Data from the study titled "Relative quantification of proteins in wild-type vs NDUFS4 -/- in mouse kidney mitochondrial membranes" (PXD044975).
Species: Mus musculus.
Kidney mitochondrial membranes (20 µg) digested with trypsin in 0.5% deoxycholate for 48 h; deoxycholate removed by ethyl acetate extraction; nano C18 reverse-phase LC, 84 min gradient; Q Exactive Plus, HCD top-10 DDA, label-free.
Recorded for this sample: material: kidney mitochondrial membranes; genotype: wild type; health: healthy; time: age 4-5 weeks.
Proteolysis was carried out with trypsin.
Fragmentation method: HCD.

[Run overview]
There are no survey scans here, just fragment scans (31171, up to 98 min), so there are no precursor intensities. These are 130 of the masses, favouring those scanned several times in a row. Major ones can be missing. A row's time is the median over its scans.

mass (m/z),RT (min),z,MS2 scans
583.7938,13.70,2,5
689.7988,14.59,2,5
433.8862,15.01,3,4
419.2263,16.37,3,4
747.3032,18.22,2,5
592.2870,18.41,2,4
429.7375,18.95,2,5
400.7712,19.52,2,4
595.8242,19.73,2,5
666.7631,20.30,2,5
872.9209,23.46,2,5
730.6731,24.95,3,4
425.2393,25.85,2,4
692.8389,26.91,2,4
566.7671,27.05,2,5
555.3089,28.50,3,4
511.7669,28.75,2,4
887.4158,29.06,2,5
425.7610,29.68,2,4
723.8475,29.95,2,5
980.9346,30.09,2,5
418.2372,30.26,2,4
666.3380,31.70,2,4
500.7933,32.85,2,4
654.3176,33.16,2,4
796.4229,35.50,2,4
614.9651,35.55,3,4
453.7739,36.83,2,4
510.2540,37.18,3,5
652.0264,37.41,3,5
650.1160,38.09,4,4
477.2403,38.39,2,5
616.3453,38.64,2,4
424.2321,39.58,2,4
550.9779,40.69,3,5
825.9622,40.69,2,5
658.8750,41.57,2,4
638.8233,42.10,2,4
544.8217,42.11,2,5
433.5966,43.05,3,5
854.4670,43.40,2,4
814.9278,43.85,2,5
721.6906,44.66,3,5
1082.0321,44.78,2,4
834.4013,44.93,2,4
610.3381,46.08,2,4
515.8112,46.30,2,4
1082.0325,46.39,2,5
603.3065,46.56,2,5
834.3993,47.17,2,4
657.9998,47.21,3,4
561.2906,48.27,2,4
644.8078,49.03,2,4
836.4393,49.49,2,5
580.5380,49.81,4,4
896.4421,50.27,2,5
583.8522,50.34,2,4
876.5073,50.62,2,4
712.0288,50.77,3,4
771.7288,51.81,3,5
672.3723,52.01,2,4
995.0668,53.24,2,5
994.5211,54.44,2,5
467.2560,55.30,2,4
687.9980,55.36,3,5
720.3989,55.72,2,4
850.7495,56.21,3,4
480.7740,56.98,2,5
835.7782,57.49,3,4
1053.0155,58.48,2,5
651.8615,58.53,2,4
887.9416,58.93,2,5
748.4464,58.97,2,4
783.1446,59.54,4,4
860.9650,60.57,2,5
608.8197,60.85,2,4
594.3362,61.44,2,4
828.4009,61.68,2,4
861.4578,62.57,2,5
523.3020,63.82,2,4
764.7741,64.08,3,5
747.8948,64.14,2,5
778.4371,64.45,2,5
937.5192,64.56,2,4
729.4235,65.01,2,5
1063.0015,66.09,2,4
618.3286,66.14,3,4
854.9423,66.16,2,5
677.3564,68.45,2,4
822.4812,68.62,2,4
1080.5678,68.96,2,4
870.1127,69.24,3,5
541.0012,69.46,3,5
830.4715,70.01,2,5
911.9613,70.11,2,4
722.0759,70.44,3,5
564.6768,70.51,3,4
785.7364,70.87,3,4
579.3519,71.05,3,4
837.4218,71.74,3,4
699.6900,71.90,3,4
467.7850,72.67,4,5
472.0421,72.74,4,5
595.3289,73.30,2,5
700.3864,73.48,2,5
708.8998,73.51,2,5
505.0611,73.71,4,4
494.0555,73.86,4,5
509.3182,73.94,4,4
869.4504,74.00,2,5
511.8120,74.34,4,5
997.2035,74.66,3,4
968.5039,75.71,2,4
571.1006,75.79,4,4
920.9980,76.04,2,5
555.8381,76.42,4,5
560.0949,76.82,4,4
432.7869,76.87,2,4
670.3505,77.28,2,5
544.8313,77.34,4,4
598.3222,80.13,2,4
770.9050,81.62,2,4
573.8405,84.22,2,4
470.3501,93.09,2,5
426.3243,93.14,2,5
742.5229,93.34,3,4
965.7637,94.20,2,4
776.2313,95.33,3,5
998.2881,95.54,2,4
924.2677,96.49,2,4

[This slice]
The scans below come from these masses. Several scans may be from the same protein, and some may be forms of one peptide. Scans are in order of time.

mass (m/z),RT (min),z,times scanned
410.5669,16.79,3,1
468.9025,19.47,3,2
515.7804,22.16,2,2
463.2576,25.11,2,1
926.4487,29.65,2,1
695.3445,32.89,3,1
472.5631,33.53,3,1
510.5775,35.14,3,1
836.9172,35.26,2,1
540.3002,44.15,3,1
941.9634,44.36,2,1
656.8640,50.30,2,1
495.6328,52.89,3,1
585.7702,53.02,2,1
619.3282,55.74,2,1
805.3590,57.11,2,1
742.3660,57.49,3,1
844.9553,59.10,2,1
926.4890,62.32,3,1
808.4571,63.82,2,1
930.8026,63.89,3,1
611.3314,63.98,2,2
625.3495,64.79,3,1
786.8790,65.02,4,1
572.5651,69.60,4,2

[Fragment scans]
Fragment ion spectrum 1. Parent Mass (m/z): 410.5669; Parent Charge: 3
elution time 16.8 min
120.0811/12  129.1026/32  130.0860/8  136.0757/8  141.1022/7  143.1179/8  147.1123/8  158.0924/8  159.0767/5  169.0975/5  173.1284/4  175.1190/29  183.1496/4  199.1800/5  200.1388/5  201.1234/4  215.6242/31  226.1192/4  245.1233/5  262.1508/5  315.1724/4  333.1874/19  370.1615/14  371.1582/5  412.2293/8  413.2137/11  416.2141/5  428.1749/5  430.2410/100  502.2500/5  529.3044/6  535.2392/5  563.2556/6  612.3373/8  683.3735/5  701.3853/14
Peptide candidates:
#1 AKTDLTAVPASR (prob. 99%)
From: Isovaleryl-CoA dehydrogenase, mitochondrial (Ivd, Q9JHI5)
Identified fragments:
141.1022 → internal PA-CO
158.0924 → y1-NH3
159.0767 → internal AS
169.0975 → internal PA
175.1190 → y1
200.1388 → b2
215.6242 → y4²⁺
245.1233 → y2-NH3
262.1508 → y2
333.1874 → y3
412.2293 → y4-H2O
413.2137 → y4-NH3
416.2141 → b4
430.2410 → y4
612.3373 → b6-H2O
683.3735 → b7-H2O
701.3853 → b7

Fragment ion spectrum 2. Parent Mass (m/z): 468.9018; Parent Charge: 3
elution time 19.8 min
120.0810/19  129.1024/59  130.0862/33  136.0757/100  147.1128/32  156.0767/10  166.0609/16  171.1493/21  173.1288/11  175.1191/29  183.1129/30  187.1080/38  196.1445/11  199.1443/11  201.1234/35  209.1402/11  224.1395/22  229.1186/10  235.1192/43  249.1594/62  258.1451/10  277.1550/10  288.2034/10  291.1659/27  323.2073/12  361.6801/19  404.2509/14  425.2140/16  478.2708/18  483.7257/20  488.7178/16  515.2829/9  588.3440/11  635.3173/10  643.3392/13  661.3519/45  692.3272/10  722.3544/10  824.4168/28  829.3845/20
Peptide candidates:
#1 EVIPHHTEWEK (prob. 99%)
From: Long-chain specific acyl-CoA dehydrogenase, mitochondrial (Acadl, P51174)
Identified fragments:
129.1024 → y1-H2O
130.0862 → y1-NH3
147.1128 → y1
201.1234 → a2
229.1186 → b2
258.1451 → y2-H2O
483.7257 → y7²⁺
692.3272 → y5
829.3845 → y6

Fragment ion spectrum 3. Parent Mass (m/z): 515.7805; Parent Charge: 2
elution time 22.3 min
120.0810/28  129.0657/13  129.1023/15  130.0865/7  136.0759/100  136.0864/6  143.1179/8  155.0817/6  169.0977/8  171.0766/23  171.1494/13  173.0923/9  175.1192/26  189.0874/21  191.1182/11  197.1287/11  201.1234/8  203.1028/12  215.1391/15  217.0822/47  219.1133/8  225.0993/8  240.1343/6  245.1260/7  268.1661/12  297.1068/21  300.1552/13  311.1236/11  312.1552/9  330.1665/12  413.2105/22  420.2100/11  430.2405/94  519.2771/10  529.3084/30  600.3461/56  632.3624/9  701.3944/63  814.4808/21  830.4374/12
Compared with scan 1, this peptide measures about 199.13 Da lighter. The peaks in common include scan 1's y1 and y4. Shifted by that mass: that scan's b4 to 217.0822 (b2 here).
Peptide candidates:
#1 TDLTAVPASR (prob. 99%)
From: Isovaleryl-CoA dehydrogenase, mitochondrial (Ivd, Q9JHI5)
Identified fragments:
155.0817 → internal TA-H2O
169.0977 → internal PA
173.0923 → internal TA
175.1192 → y1
189.0874 → a2
197.1287 → internal VP
215.1391 → internal LT
217.0822 → b2
245.1260 → y2-NH3
268.1661 → internal AVP
312.1552 → b3-H2O
330.1665 → b3
430.2405 → y4
529.3084 → y5
600.3461 → y6
701.3944 → y7
814.4808 → y8

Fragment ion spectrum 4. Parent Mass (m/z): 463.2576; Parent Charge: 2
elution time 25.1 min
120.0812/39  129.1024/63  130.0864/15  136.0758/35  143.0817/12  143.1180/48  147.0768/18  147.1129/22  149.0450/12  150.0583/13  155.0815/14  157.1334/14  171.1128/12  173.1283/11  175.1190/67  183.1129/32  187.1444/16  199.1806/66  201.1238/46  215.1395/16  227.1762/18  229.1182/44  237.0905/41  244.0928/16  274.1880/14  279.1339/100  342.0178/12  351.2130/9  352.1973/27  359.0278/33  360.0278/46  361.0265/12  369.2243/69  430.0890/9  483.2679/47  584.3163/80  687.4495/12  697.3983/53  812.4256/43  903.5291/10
Peptide candidates:
#1 LDITNPPR (prob. 99%)
From: NADPH--cytochrome P450 reductase (Por, P37040)
Identified fragments:
175.1190 → y1
201.1238 → a2
229.1182 → b2
351.2130 → y3-H2O
352.1973 → y3-NH3
369.2243 → y3
483.2679 → y4
584.3163 → y5
697.3983 → y6
812.4256 → y7

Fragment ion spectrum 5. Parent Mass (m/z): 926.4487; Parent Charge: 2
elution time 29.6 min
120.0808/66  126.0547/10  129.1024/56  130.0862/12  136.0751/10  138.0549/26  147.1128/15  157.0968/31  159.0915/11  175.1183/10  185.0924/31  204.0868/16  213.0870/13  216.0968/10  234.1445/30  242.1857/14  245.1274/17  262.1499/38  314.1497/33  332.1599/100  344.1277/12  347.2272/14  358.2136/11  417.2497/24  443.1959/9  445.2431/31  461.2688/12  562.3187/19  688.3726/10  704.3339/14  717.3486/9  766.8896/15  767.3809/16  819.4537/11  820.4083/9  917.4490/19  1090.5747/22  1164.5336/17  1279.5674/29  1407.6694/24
Peptide candidates:
#1 SPFLKDGASEEETNLSK (prob. 99%)
From: Carboxylesterase 1D (Ces1d, Q8VCT4)
Identified fragments:
120.0808 → imm F
129.1024 → y1-H2O
130.0862 → y1-NH3
147.1128 → y1
157.0968 → a2
185.0924 → b2
216.0968 → internal TN
234.1445 → y2
242.1857 → internal LK
245.1274 → internal PF
314.1497 → b3-H2O
332.1599 → b3
347.2272 → y3
358.2136 → internal PFL
417.2497 → a4
445.2431 → b4
461.2688 → y4
562.3187 → y5
688.3726 → b6
704.3339 → y13²⁺
820.4083 → y7
917.4490 → precursor-H2O²⁺
1164.5336 → y11
1279.5674 → y12
1407.6694 → y13

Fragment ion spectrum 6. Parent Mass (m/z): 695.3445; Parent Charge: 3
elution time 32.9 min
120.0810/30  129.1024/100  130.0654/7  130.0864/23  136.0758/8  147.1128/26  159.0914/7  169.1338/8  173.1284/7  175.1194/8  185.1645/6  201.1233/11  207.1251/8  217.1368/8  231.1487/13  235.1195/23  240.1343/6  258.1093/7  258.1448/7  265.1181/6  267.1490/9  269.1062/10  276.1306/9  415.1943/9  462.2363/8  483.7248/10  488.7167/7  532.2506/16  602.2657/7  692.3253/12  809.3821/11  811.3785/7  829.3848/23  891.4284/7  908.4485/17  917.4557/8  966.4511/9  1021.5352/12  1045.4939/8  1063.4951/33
Compared with scan 2, the neutral mass is about 679.33 Da heavier. Recurring here: scan 2's y1, y5, y6 and y7²⁺. Moved by the same mass: that scan's b2 to 908.4485 (b7 here).
Peptide candidates:
#1 KFFQEEVIPHHTEWEK (prob. 99%)
From: Long-chain specific acyl-CoA dehydrogenase, mitochondrial (Acadl, P51174)
Identified fragments:
120.0810 → imm F
129.1024 → y1-H2O
130.0864 → y1-NH3
147.1128 → y1
159.0914 → imm W
207.1251 → internal PH-CO
235.1195 → internal PH
258.1093 → internal QE
258.1448 → y2-H2O
267.1490 → b4-H2O²⁺
415.1943 → y6²⁺
462.2363 → y3
483.7248 → y7²⁺
532.2506 → y8²⁺
602.2657 → internal PHHTE
692.3253 → y5
809.3821 → b6
811.3785 → y6-H2O
829.3848 → y6
891.4284 → b7-NH3
908.4485 → b7
966.4511 → y7
1021.5352 → b8
1045.4939 → y8-H2O
1063.4951 → y8

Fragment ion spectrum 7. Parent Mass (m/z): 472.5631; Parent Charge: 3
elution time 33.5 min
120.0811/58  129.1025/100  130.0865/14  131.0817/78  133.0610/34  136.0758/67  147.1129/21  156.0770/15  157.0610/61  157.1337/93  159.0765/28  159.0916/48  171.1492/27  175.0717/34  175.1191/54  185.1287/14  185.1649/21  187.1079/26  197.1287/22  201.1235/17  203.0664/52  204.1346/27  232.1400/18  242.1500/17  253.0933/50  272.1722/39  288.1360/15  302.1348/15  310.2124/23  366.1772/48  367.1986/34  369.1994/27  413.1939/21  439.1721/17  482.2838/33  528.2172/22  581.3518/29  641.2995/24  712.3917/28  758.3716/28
Peptide candidates:
#1 SAEETWMVIHGR (prob. 99%)
From: Cytochrome b5 type B (Cyb5b, Q9CQX2)
Identified fragments:
131.0817 → a2
159.0765 → b2
159.0916 → imm W
175.1191 → y1
232.1400 → y2
369.1994 → y3
482.2838 → y4
581.3518 → y5
712.3917 → y6

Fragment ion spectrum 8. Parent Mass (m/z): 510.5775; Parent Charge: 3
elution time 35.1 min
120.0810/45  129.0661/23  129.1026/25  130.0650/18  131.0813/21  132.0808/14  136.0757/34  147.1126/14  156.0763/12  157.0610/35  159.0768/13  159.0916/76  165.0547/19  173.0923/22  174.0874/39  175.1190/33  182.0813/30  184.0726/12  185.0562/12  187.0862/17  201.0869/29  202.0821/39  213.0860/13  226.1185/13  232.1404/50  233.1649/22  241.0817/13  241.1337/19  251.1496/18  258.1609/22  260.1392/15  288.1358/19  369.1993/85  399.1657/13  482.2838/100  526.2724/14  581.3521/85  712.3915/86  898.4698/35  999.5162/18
Compared with scan 7, this peptide measures about 114.04 Da heavier. Shared peaks include scan 7's y1, y2, y3, y4, y5 and y6.
Peptide candidates:
#1 NSAEETWMVIHGR (prob. 99%)
From: Cytochrome b5 type B (Cyb5b, Q9CQX2)
Identified fragments:
131.0813 → internal SA-CO
159.0768 → internal SA
159.0916 → imm W
173.0923 → internal AE-CO
174.0874 → a2
175.1190 → y1
184.0726 → b2-H2O
185.0562 → b2-NH3
201.0869 → internal AE
202.0821 → b2
232.1404 → y2
251.1496 → internal IH
260.1392 → internal TW-CO
288.1358 → internal TW
369.1993 → y3
482.2838 → y4
581.3521 → y5
712.3915 → y6
898.4698 → y7
999.5162 → y8

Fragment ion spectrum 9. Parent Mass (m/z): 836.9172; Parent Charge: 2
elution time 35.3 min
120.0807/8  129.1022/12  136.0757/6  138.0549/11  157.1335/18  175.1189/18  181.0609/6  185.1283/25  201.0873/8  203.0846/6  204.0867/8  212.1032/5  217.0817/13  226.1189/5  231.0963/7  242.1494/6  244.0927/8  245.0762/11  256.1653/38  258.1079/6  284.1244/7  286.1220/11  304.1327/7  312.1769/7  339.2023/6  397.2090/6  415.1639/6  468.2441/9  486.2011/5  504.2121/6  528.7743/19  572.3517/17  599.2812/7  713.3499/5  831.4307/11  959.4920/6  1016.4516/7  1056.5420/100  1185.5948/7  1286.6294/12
Peptide candidates:
#1 AIAMTEPGAGSDLQGVR (prob. 99%)
From: Long-chain specific acyl-CoA dehydrogenase, mitochondrial (Acadl, P51174)
Identified fragments:
157.1335 → a2
175.1189 → y1
185.1283 → b2
203.0846 → internal AM
226.1189 → internal PGA
231.0963 → internal TE
242.1494 → internal LQ
256.1653 → b3
284.1244 → internal EPG
286.1220 → internal AMT-H2O
304.1327 → internal AMT
528.7743 → y11²⁺
572.3517 → y5
599.2812 → b6-H2O
831.4307 → y8
959.4920 → y10
1056.5420 → y11
1185.5948 → y12
1286.6294 → y13

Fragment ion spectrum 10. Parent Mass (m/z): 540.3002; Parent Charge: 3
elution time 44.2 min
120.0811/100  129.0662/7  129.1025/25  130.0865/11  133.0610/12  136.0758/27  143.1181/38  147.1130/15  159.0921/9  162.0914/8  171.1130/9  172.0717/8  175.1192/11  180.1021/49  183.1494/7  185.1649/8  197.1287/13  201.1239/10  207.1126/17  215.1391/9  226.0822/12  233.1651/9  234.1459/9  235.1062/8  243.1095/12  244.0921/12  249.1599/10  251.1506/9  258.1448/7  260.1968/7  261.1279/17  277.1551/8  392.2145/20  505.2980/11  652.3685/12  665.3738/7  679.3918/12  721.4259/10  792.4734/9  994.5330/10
Peptide candidates:
#1 AVGGQVLSELFTNRK (prob. 60%)
#2 another sequence or form (prob. 40%)
From: Carboxylesterase 1D (Ces1d, Q8VCT4), if the peptide is right
Identified fragments:
120.0811 → imm F
129.1025 → y1-H2O
130.0865 → y1-NH3
143.1181 → a2
147.1130 → y1
171.1130 → b2
243.1095 → internal GGQ
665.3738 → y5
994.5330 → y8

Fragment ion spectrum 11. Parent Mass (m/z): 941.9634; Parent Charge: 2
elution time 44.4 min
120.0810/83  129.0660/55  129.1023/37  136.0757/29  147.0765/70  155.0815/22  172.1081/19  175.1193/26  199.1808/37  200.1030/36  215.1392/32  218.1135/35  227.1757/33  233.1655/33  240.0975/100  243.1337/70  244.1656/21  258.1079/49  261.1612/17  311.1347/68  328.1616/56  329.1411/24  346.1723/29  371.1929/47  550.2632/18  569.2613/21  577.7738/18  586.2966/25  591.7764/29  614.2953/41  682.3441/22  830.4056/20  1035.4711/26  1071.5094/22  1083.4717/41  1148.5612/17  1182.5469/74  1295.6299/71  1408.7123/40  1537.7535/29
Peptide candidates:
#1 FLSEHPGGEEVLLEQAGA (prob. 99%)
From: Cytochrome b5 type B (Cyb5b, Q9CQX2)
Identified fragments:
120.0810 → imm F
129.0660 → y2-H2O
147.0765 → y2
200.1030 → y3-H2O
218.1135 → y3
233.1655 → a2
261.1612 → b2
328.1616 → y4-H2O
346.1723 → y4
371.1929 → internal LEQ
569.2613 → internal PGGEEV
586.2966 → a5
591.7764 → b11²⁺
614.2953 → b5
1083.4717 → b10
1182.5469 → b11
1295.6299 → b12
1408.7123 → b13
1537.7535 → b14

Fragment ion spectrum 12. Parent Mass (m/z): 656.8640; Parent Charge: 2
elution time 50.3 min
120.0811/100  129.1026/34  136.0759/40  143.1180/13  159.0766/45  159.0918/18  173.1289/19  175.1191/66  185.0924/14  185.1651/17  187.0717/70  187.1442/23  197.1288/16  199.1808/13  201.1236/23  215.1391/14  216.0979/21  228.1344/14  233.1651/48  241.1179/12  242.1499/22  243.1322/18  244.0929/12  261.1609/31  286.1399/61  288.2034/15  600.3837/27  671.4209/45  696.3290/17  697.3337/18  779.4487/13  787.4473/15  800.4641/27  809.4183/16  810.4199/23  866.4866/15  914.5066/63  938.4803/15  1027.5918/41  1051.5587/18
Peptide candidates:
#1 DAVLNEAAQILR (prob. 99%)
From: RNA transcription, translation and transport factor protein (RTRAF, Q9CQE8)
Identified fragments:
159.0766 → a2
175.1191 → y1
187.0717 → b2
216.0979 → internal NE-CO
228.1344 → internal LN
242.1499 → internal QI
244.0929 → internal NE
286.1399 → b3
288.2034 → y2
600.3837 → y5
671.4209 → y6
800.4641 → y7
914.5066 → y8
1027.5918 → y9

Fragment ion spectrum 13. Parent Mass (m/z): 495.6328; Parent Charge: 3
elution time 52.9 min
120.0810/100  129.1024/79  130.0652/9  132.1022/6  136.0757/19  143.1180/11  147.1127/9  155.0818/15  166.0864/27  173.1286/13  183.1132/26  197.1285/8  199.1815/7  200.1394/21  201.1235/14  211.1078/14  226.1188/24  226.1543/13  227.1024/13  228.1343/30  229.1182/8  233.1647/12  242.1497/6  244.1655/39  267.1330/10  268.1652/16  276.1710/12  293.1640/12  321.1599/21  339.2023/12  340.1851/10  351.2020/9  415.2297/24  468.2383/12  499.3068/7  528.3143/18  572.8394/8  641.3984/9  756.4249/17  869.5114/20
Peptide candidates:
#1 LNLFKLDLLGNPK (prob. 99%)
From: Carboxylesterase 1D (Ces1d, Q8VCT4)
Identified fragments:
120.0810 → imm F
129.1024 → y1-H2O
147.1127 → y1
200.1394 → a2
201.1235 → internal LD-CO
211.1078 → b2-NH3
226.1543 → y2-H2O
228.1343 → b2
229.1182 → internal LD
244.1655 → y2
276.1710 → internal FK
415.2297 → y4
499.3068 → y9²⁺
528.3143 → y5
572.8394 → y10²⁺
641.3984 → y6
756.4249 → y7
869.5114 → y8

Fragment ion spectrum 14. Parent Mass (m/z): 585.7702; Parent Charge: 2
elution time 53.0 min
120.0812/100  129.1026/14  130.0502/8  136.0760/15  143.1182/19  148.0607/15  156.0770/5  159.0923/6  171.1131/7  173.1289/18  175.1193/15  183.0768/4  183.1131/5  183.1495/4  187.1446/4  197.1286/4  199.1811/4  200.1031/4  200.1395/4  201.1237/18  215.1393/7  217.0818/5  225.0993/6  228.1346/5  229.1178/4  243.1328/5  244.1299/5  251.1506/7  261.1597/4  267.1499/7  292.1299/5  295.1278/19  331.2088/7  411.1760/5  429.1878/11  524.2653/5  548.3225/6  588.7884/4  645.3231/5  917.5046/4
Peptide candidates:
#1 AQDTAELFFE (prob. 50%)
#2 another sequence or form (prob. 50%)
From: Long-chain specific acyl-CoA dehydrogenase, mitochondrial (Acadl, P51174), if the peptide is right
Identified fragments:
120.0812 → imm F
130.0502 → y1-H2O
148.0607 → y1
183.0768 → b2-NH3
200.1031 → b2
295.1278 → y2

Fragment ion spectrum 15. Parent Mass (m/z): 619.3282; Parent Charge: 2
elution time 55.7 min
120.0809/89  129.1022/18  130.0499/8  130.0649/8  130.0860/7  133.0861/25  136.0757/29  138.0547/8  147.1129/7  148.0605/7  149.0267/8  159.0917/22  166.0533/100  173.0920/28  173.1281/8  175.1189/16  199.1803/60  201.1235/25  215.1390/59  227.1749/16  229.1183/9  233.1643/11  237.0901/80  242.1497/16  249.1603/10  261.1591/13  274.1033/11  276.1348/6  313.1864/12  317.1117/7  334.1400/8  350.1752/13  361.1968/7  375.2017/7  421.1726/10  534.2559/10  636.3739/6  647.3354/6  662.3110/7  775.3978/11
Peptide candidates:
#1 LISGEFIGALAM[+15.9949] (prob. 75%)
#2 another sequence or form (prob. 25%)
From: Isovaleryl-CoA dehydrogenase, mitochondrial (Ivd, Q9JHI5), if the peptide is right
Identified fragments:
120.0809 → imm F
166.0533 → y1
173.0920 → y2-CH4SO
173.1281 → internal IS-CO
199.1803 → a2
201.1235 → internal IS
227.1749 → b2
233.1643 → internal FI-CO
237.0901 → y2
242.1497 → internal IGA
261.1591 → internal FI
274.1033 → internal SGE
313.1864 → internal GALA
334.1400 → internal GEF
350.1752 → y3
421.1726 → internal SGEF
647.3354 → b6

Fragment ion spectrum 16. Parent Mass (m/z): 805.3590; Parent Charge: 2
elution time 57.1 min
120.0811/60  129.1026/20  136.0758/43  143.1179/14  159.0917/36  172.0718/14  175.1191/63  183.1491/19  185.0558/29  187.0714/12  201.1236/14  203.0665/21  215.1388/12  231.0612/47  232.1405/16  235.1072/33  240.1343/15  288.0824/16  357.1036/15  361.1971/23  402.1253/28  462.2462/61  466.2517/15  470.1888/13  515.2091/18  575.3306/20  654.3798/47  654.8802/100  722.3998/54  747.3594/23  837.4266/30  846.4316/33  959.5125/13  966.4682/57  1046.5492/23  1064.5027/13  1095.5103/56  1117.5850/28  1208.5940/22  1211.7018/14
Peptide candidates:
#1 DDGNLEEDFITWR (prob. 99%)
From: NADPH--cytochrome P450 reductase (Por, P37040)
Identified fragments:
120.0811 → imm F
159.0917 → imm W
172.0718 → internal GN
175.1191 → y1
203.0665 → a2
215.1388 → internal IT
231.0612 → b2
288.0824 → b3
361.1971 → y2
402.1253 → b4
462.2462 → y3
515.2091 → b5
575.3306 → y4
722.3998 → y5
837.4266 → y6
966.4682 → y7
1095.5103 → y8
1208.5940 → y9

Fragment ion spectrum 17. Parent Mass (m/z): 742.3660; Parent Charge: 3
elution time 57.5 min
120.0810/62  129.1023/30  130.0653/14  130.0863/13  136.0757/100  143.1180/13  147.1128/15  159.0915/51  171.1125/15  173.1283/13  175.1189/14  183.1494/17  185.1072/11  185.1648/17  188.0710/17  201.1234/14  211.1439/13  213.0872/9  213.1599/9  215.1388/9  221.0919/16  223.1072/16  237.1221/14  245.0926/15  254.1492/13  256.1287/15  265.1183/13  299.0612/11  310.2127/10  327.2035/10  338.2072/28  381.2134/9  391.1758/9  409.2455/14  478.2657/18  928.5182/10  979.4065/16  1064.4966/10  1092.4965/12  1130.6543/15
Peptide candidates: unassigned

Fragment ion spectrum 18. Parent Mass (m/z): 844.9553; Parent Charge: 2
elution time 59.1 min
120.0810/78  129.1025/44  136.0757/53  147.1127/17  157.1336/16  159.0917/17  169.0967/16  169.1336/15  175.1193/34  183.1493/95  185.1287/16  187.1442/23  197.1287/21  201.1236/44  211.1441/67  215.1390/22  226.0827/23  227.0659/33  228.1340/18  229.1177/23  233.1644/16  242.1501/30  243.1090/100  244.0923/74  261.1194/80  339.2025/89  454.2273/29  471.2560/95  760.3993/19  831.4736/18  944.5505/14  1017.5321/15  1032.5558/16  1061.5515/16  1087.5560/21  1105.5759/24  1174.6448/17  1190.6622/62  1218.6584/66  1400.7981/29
Peptide candidates:
#1 LFLDRDLMTLPIQN (prob. 90%)
From: Ferrochelatase, mitochondrial (Fech, P22315)
Identified fragments:
120.0810 → imm F
233.1644 → a2
243.1090 → y2-H2O
244.0923 → y2-NH3
261.1194 → y2
339.2025 → internal PIQ
454.2273 → y4-NH3
471.2560 → y4
760.3993 → b6
1087.5560 → b9-H2O
1105.5759 → b9
1190.6622 → a10
1218.6584 → b10

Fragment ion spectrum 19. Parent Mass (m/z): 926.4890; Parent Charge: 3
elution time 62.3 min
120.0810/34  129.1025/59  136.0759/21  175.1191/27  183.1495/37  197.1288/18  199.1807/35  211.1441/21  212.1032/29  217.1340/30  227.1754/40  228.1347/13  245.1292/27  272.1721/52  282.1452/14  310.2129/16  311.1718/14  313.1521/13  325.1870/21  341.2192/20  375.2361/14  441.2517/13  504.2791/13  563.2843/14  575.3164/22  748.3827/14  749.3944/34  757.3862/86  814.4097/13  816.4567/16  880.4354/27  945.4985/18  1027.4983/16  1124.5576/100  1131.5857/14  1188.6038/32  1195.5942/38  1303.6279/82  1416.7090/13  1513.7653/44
Peptide candidates:
#1 FKPTTPVIMVGPGTGVAPFMGFIQER (prob. 90%)
From: NADPH--cytochrome P450 reductase (Por, P37040)
Identified fragments:
120.0810 → imm F
175.1191 → y1
212.1032 → internal GPG
228.1347 → internal GVA
310.2129 → internal PVI
311.1718 → internal VGPG
313.1521 → internal GPGT
325.1870 → internal GVAP
441.2517 → internal PVIM
575.3164 → b5
749.3944 → y6
880.4354 → y7
1027.4983 → y8
1124.5576 → y9
1195.5942 → y10

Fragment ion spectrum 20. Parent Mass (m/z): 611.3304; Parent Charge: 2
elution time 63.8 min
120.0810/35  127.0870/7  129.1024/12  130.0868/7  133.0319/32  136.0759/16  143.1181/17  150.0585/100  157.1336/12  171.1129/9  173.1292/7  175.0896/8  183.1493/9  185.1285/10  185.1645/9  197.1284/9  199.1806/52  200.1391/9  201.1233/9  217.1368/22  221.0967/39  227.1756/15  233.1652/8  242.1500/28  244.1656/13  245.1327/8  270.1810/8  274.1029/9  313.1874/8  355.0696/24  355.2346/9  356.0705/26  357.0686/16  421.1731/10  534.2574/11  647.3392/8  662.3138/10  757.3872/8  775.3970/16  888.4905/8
Peptide candidates:
#1 LISGEFIGALAM (prob. 85%)
#2 another sequence or form (prob. 15%)
From: Isovaleryl-CoA dehydrogenase, mitochondrial (Ivd, Q9JHI5)
Identified fragments:
120.0810 → imm F
150.0585 → y1
199.1806 → a2
221.0967 → y2
227.1756 → b2
242.1500 → internal IGA
274.1029 → internal SGE
313.1874 → internal GALA
355.2346 → internal IGAL
421.1731 → internal SGEF
647.3392 → b6
888.4905 → b9

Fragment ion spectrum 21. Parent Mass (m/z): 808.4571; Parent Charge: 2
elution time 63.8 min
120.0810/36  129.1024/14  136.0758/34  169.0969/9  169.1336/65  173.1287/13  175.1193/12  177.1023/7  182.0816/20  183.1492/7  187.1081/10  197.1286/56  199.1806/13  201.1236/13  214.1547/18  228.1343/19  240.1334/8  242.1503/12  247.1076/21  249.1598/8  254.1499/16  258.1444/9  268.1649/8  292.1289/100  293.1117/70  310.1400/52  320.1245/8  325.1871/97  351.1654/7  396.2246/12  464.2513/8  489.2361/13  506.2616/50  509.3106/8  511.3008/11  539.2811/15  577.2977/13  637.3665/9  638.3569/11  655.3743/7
Peptide candidates:
#1 QLGSLGVLGITAPVQY (prob. 90%)
From: Isovaleryl-CoA dehydrogenase, mitochondrial (Ivd, Q9JHI5)
Identified fragments:
136.0758 → imm Y
182.0816 → y1
214.1547 → a2
240.1334 → internal LGS-H2O
242.1503 → b2
258.1444 → internal LGS
268.1649 → internal APV
292.1289 → y2-H2O
293.1117 → y2-NH3
310.1400 → y2
325.1871 → internal PVQ
396.2246 → internal APVQ
489.2361 → y4-NH3
506.2616 → y4
539.2811 → b6-NH3
577.2977 → y5
637.3665 → b7-H2O
638.3569 → b7-NH3
655.3743 → b7

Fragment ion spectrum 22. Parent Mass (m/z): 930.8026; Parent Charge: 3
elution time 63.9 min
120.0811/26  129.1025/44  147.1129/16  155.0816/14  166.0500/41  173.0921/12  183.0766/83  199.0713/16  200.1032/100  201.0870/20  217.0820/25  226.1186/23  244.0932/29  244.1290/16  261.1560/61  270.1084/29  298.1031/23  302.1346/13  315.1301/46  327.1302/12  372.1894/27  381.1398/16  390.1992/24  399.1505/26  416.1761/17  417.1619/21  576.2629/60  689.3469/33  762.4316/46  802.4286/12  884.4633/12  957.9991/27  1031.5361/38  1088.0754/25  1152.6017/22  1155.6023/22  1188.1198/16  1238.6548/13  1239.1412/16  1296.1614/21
Peptide candidates:
#1 AQDTAELFFEDVRLPANALLGEENK (prob. 99%)
From: Long-chain specific acyl-CoA dehydrogenase, mitochondrial (Acadl, P51174)
Identified fragments:
120.0811 → imm F
129.1025 → y1-H2O
147.1129 → y1
155.0816 → internal TA-H2O
173.0921 → internal TA
183.0766 → b2-NH3
199.0713 → internal DT-H2O
200.1032 → b2
201.0870 → internal AE
217.0820 → internal DT
244.0932 → internal QD
244.1290 → y2-NH3
261.1560 → y2
298.1031 → b3-NH3
302.1346 → internal TAE
315.1301 → b3
372.1894 → y3-H2O
390.1992 → y3
399.1505 → b4-NH3
416.1761 → b4
417.1619 → internal DTAE
576.2629 → y5
689.3469 → y6
762.4316 → y14²⁺
802.4286 → y7
884.4633 → y16²⁺
957.9991 → y17²⁺
1031.5361 → y18²⁺
1088.0754 → y19²⁺
1152.6017 → y20²⁺
1155.6023 → y11
1188.1198 → y21²⁺
1296.1614 → y23²⁺

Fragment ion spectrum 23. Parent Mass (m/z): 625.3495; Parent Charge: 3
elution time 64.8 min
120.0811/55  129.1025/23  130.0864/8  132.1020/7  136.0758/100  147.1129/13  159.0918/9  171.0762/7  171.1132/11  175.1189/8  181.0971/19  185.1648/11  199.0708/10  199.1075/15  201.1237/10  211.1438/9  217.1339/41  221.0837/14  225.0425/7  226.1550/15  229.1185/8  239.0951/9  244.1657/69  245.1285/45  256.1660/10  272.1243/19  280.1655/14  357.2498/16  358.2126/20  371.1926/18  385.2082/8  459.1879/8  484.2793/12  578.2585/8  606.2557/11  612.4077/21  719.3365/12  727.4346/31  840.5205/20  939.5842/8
Peptide candidates:
#1 ESYPFLPTVIDGVVLPK (prob. 90%)
From: Carboxylesterase 1D (Ces1d, Q8VCT4)
Identified fragments:
120.0811 → imm F
129.1025 → y1-H2O
130.0864 → y1-NH3
136.0758 → imm Y
147.1129 → y1
171.1132 → internal PT-CO
181.0971 → internal PT-H2O
199.0708 → b2-H2O
199.1075 → internal PT
201.1237 → internal TV
211.1438 → internal LP
217.1339 → internal PF-CO
226.1550 → y2-H2O
229.1185 → internal ID
244.1657 → y2
245.1285 → internal PF
256.1660 → internal GVV
272.1243 → internal DGV
357.2498 → y3
358.2126 → internal PFL
371.1926 → internal DGVV
385.2082 → internal VIDG
459.1879 → b4-H2O
606.2557 → b5-H2O
612.4077 → y6
719.3365 → b6-H2O
727.4346 → y7
840.5205 → y8
939.5842 → y9

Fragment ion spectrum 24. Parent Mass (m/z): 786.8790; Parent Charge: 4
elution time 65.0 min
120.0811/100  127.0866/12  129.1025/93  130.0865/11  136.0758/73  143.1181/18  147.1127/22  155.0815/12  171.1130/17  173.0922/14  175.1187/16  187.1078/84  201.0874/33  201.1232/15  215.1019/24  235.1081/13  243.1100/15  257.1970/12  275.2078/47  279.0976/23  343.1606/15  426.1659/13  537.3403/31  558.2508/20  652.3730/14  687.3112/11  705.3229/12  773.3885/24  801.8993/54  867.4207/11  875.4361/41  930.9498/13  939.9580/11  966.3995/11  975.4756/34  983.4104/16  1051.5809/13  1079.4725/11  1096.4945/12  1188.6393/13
Peptide candidates:
#1 DVQNTFYDIVAEFGPMEHTQAVDYVKK (prob. 99%)
From: NADPH--cytochrome P450 reductase (Por, P37040)
Identified fragments:
120.0811 → imm F
127.0866 → internal GP-CO
129.1025 → y1-H2O
130.0865 → y1-NH3
136.0758 → imm Y
143.1181 → internal VA-CO
147.1127 → y1
155.0815 → internal GP
171.1130 → internal VA
173.0922 → internal AE-CO
187.1078 → a2
201.0874 → internal AE
215.1019 → b2
243.1100 → internal QN
257.1970 → y2-H2O
275.2078 → y2
279.0976 → internal YD
343.1606 → b3
426.1659 → internal FYD
537.3403 → y4
558.2508 → b5
652.3730 → y5
687.3112 → b6-H2O
705.3229 → b6
773.3885 → y13²⁺
801.8993 → y14²⁺
875.4361 → y15²⁺
930.9498 → y16-H2O²⁺
939.9580 → y16²⁺
975.4756 → y17²⁺
983.4104 → b8
1051.5809 → y9
1079.4725 → b9-NH3
1096.4945 → b9
1188.6393 → y10

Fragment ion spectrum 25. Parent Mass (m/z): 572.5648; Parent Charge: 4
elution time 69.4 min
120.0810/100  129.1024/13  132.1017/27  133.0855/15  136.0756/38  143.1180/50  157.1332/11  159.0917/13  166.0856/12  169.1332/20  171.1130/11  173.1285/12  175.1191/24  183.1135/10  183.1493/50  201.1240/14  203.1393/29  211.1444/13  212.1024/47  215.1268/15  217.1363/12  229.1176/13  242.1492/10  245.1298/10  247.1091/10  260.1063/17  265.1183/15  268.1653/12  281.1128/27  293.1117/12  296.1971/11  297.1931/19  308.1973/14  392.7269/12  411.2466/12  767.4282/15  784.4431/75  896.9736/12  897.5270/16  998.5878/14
Peptide candidates:
#1 GGPLGIMQAVLDHTIPYLHVR (prob. 90%)
From: Isovaleryl-CoA dehydrogenase, mitochondrial (Ivd, Q9JHI5)
Identified fragments:
136.0756 → imm Y
175.1191 → y1
212.1024 → b3
268.1653 → internal GPL
392.7269 → y6²⁺
411.2466 → y3
767.4282 → y13²⁺
784.4431 → y6
896.9736 → y15²⁺
897.5270 → y7
998.5878 → y8

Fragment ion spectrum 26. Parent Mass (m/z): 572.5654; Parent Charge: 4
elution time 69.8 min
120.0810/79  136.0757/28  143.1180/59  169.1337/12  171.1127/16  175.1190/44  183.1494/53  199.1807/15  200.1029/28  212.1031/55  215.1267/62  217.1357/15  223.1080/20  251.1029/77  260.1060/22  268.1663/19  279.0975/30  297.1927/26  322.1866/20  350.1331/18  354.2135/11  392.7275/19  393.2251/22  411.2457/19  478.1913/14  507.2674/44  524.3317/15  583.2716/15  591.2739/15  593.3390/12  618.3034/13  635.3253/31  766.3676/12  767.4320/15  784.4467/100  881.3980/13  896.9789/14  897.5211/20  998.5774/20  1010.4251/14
The same precursor as scan 25 and at about the same time. The peaks in common include scan 25's b3, y1, y3, y6, y6²⁺, y8, y13²⁺ and y15²⁺.
Peptide candidates:
#1 GGPLGIMQAVLDHTIPYLHVR (prob. 90%)
From: Isovaleryl-CoA dehydrogenase, mitochondrial (Ivd, Q9JHI5)
Identified fragments:
136.0757 → imm Y
175.1190 → y1
212.1031 → b3
268.1663 → internal GPL
392.7275 → y6²⁺
411.2457 → y3
524.3317 → y4
767.4320 → y13²⁺
784.4467 → y6
896.9789 → y15²⁺
998.5774 → y8

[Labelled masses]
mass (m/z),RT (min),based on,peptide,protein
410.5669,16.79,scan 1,AKTDLTAVPASR,Ivd
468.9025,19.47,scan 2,EVIPHHTEWEK,Acadl
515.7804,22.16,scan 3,TDLTAVPASR,Ivd
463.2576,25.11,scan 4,LDITNPPR,Por
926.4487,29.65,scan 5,SPFLKDGASEEETNLSK,Ces1d
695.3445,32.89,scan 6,KFFQEEVIPHHTEWEK,Acadl
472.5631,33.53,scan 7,SAEETWMVIHGR,Cyb5b
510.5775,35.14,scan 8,NSAEETWMVIHGR,Cyb5b
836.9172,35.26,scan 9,AIAMTEPGAGSDLQGVR,Acadl
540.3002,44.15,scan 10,AVGGQVLSELFTNRK (uncertain),"Ces1d, if the peptide is right"
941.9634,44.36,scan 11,FLSEHPGGEEVLLEQAGA,Cyb5b
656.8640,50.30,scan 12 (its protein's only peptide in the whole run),DAVLNEAAQILR,RTRAF (rests on one peptide)
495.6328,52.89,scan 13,LNLFKLDLLGNPK,Ces1d
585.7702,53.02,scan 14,AQDTAELFFE (uncertain),"Acadl, if the peptide is right"
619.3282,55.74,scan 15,LISGEFIGALAM[+15.9949] (uncertain),"Ivd, if the peptide is right"
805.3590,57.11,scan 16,DDGNLEEDFITWR,Por
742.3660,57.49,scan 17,not assigned,-
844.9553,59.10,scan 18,LFLDRDLMTLPIQN,Fech
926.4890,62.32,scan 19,FKPTTPVIMVGPGTGVAPFMGFIQER,Por
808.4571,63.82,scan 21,QLGSLGVLGITAPVQY,Ivd
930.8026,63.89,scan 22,AQDTAELFFEDVRLPANALLGEENK,Acadl
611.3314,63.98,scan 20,LISGEFIGALAM,Ivd
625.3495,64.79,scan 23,ESYPFLPTVIDGVVLPK,Ces1d
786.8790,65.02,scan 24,DVQNTFYDIVAEFGPMEHTQAVDYVKK,Por
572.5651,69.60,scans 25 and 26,GGPLGIMQAVLDHTIPYLHVR,Ivd

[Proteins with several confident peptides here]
- Scans 1, 3, 20, 21, 25 and 26: 5 peptides of Isovaleryl-CoA dehydrogenase, mitochondrial (Ivd, Q9JHI5). These scans cover residues 84-99, 154-165, 210-221 and 290-310 of its 424 residues. Scan 15 may belong here too.
- Scans 2, 6, 9 and 22: 4 peptides of Long-chain specific acyl-CoA dehydrogenase, mitochondrial (Acadl, P51174). These scans cover residues 66-81, 169-185 and 255-279 of its 430 residues. Scan 14 may belong here too.
- Scans 4, 16, 19 and 24: 4 peptides of NADPH--cytochrome P450 reductase (Por, P37040). These scans cover residues 208-220, 375-382, 522-547 and 639-665 of its 678 residues.
- Scans 5, 13 and 23: 3 peptides of Carboxylesterase 1D (Ces1d, Q8VCT4). These scans cover residues 300-329 and 476-492 of its 565 residues. Scan 10 may belong here too.
- Scans 7, 8 and 11: 3 peptides of Cytochrome b5 type B (Cyb5b, Q9CQX2). These scans cover residues 32-44 and 51-68 of its 146 residues.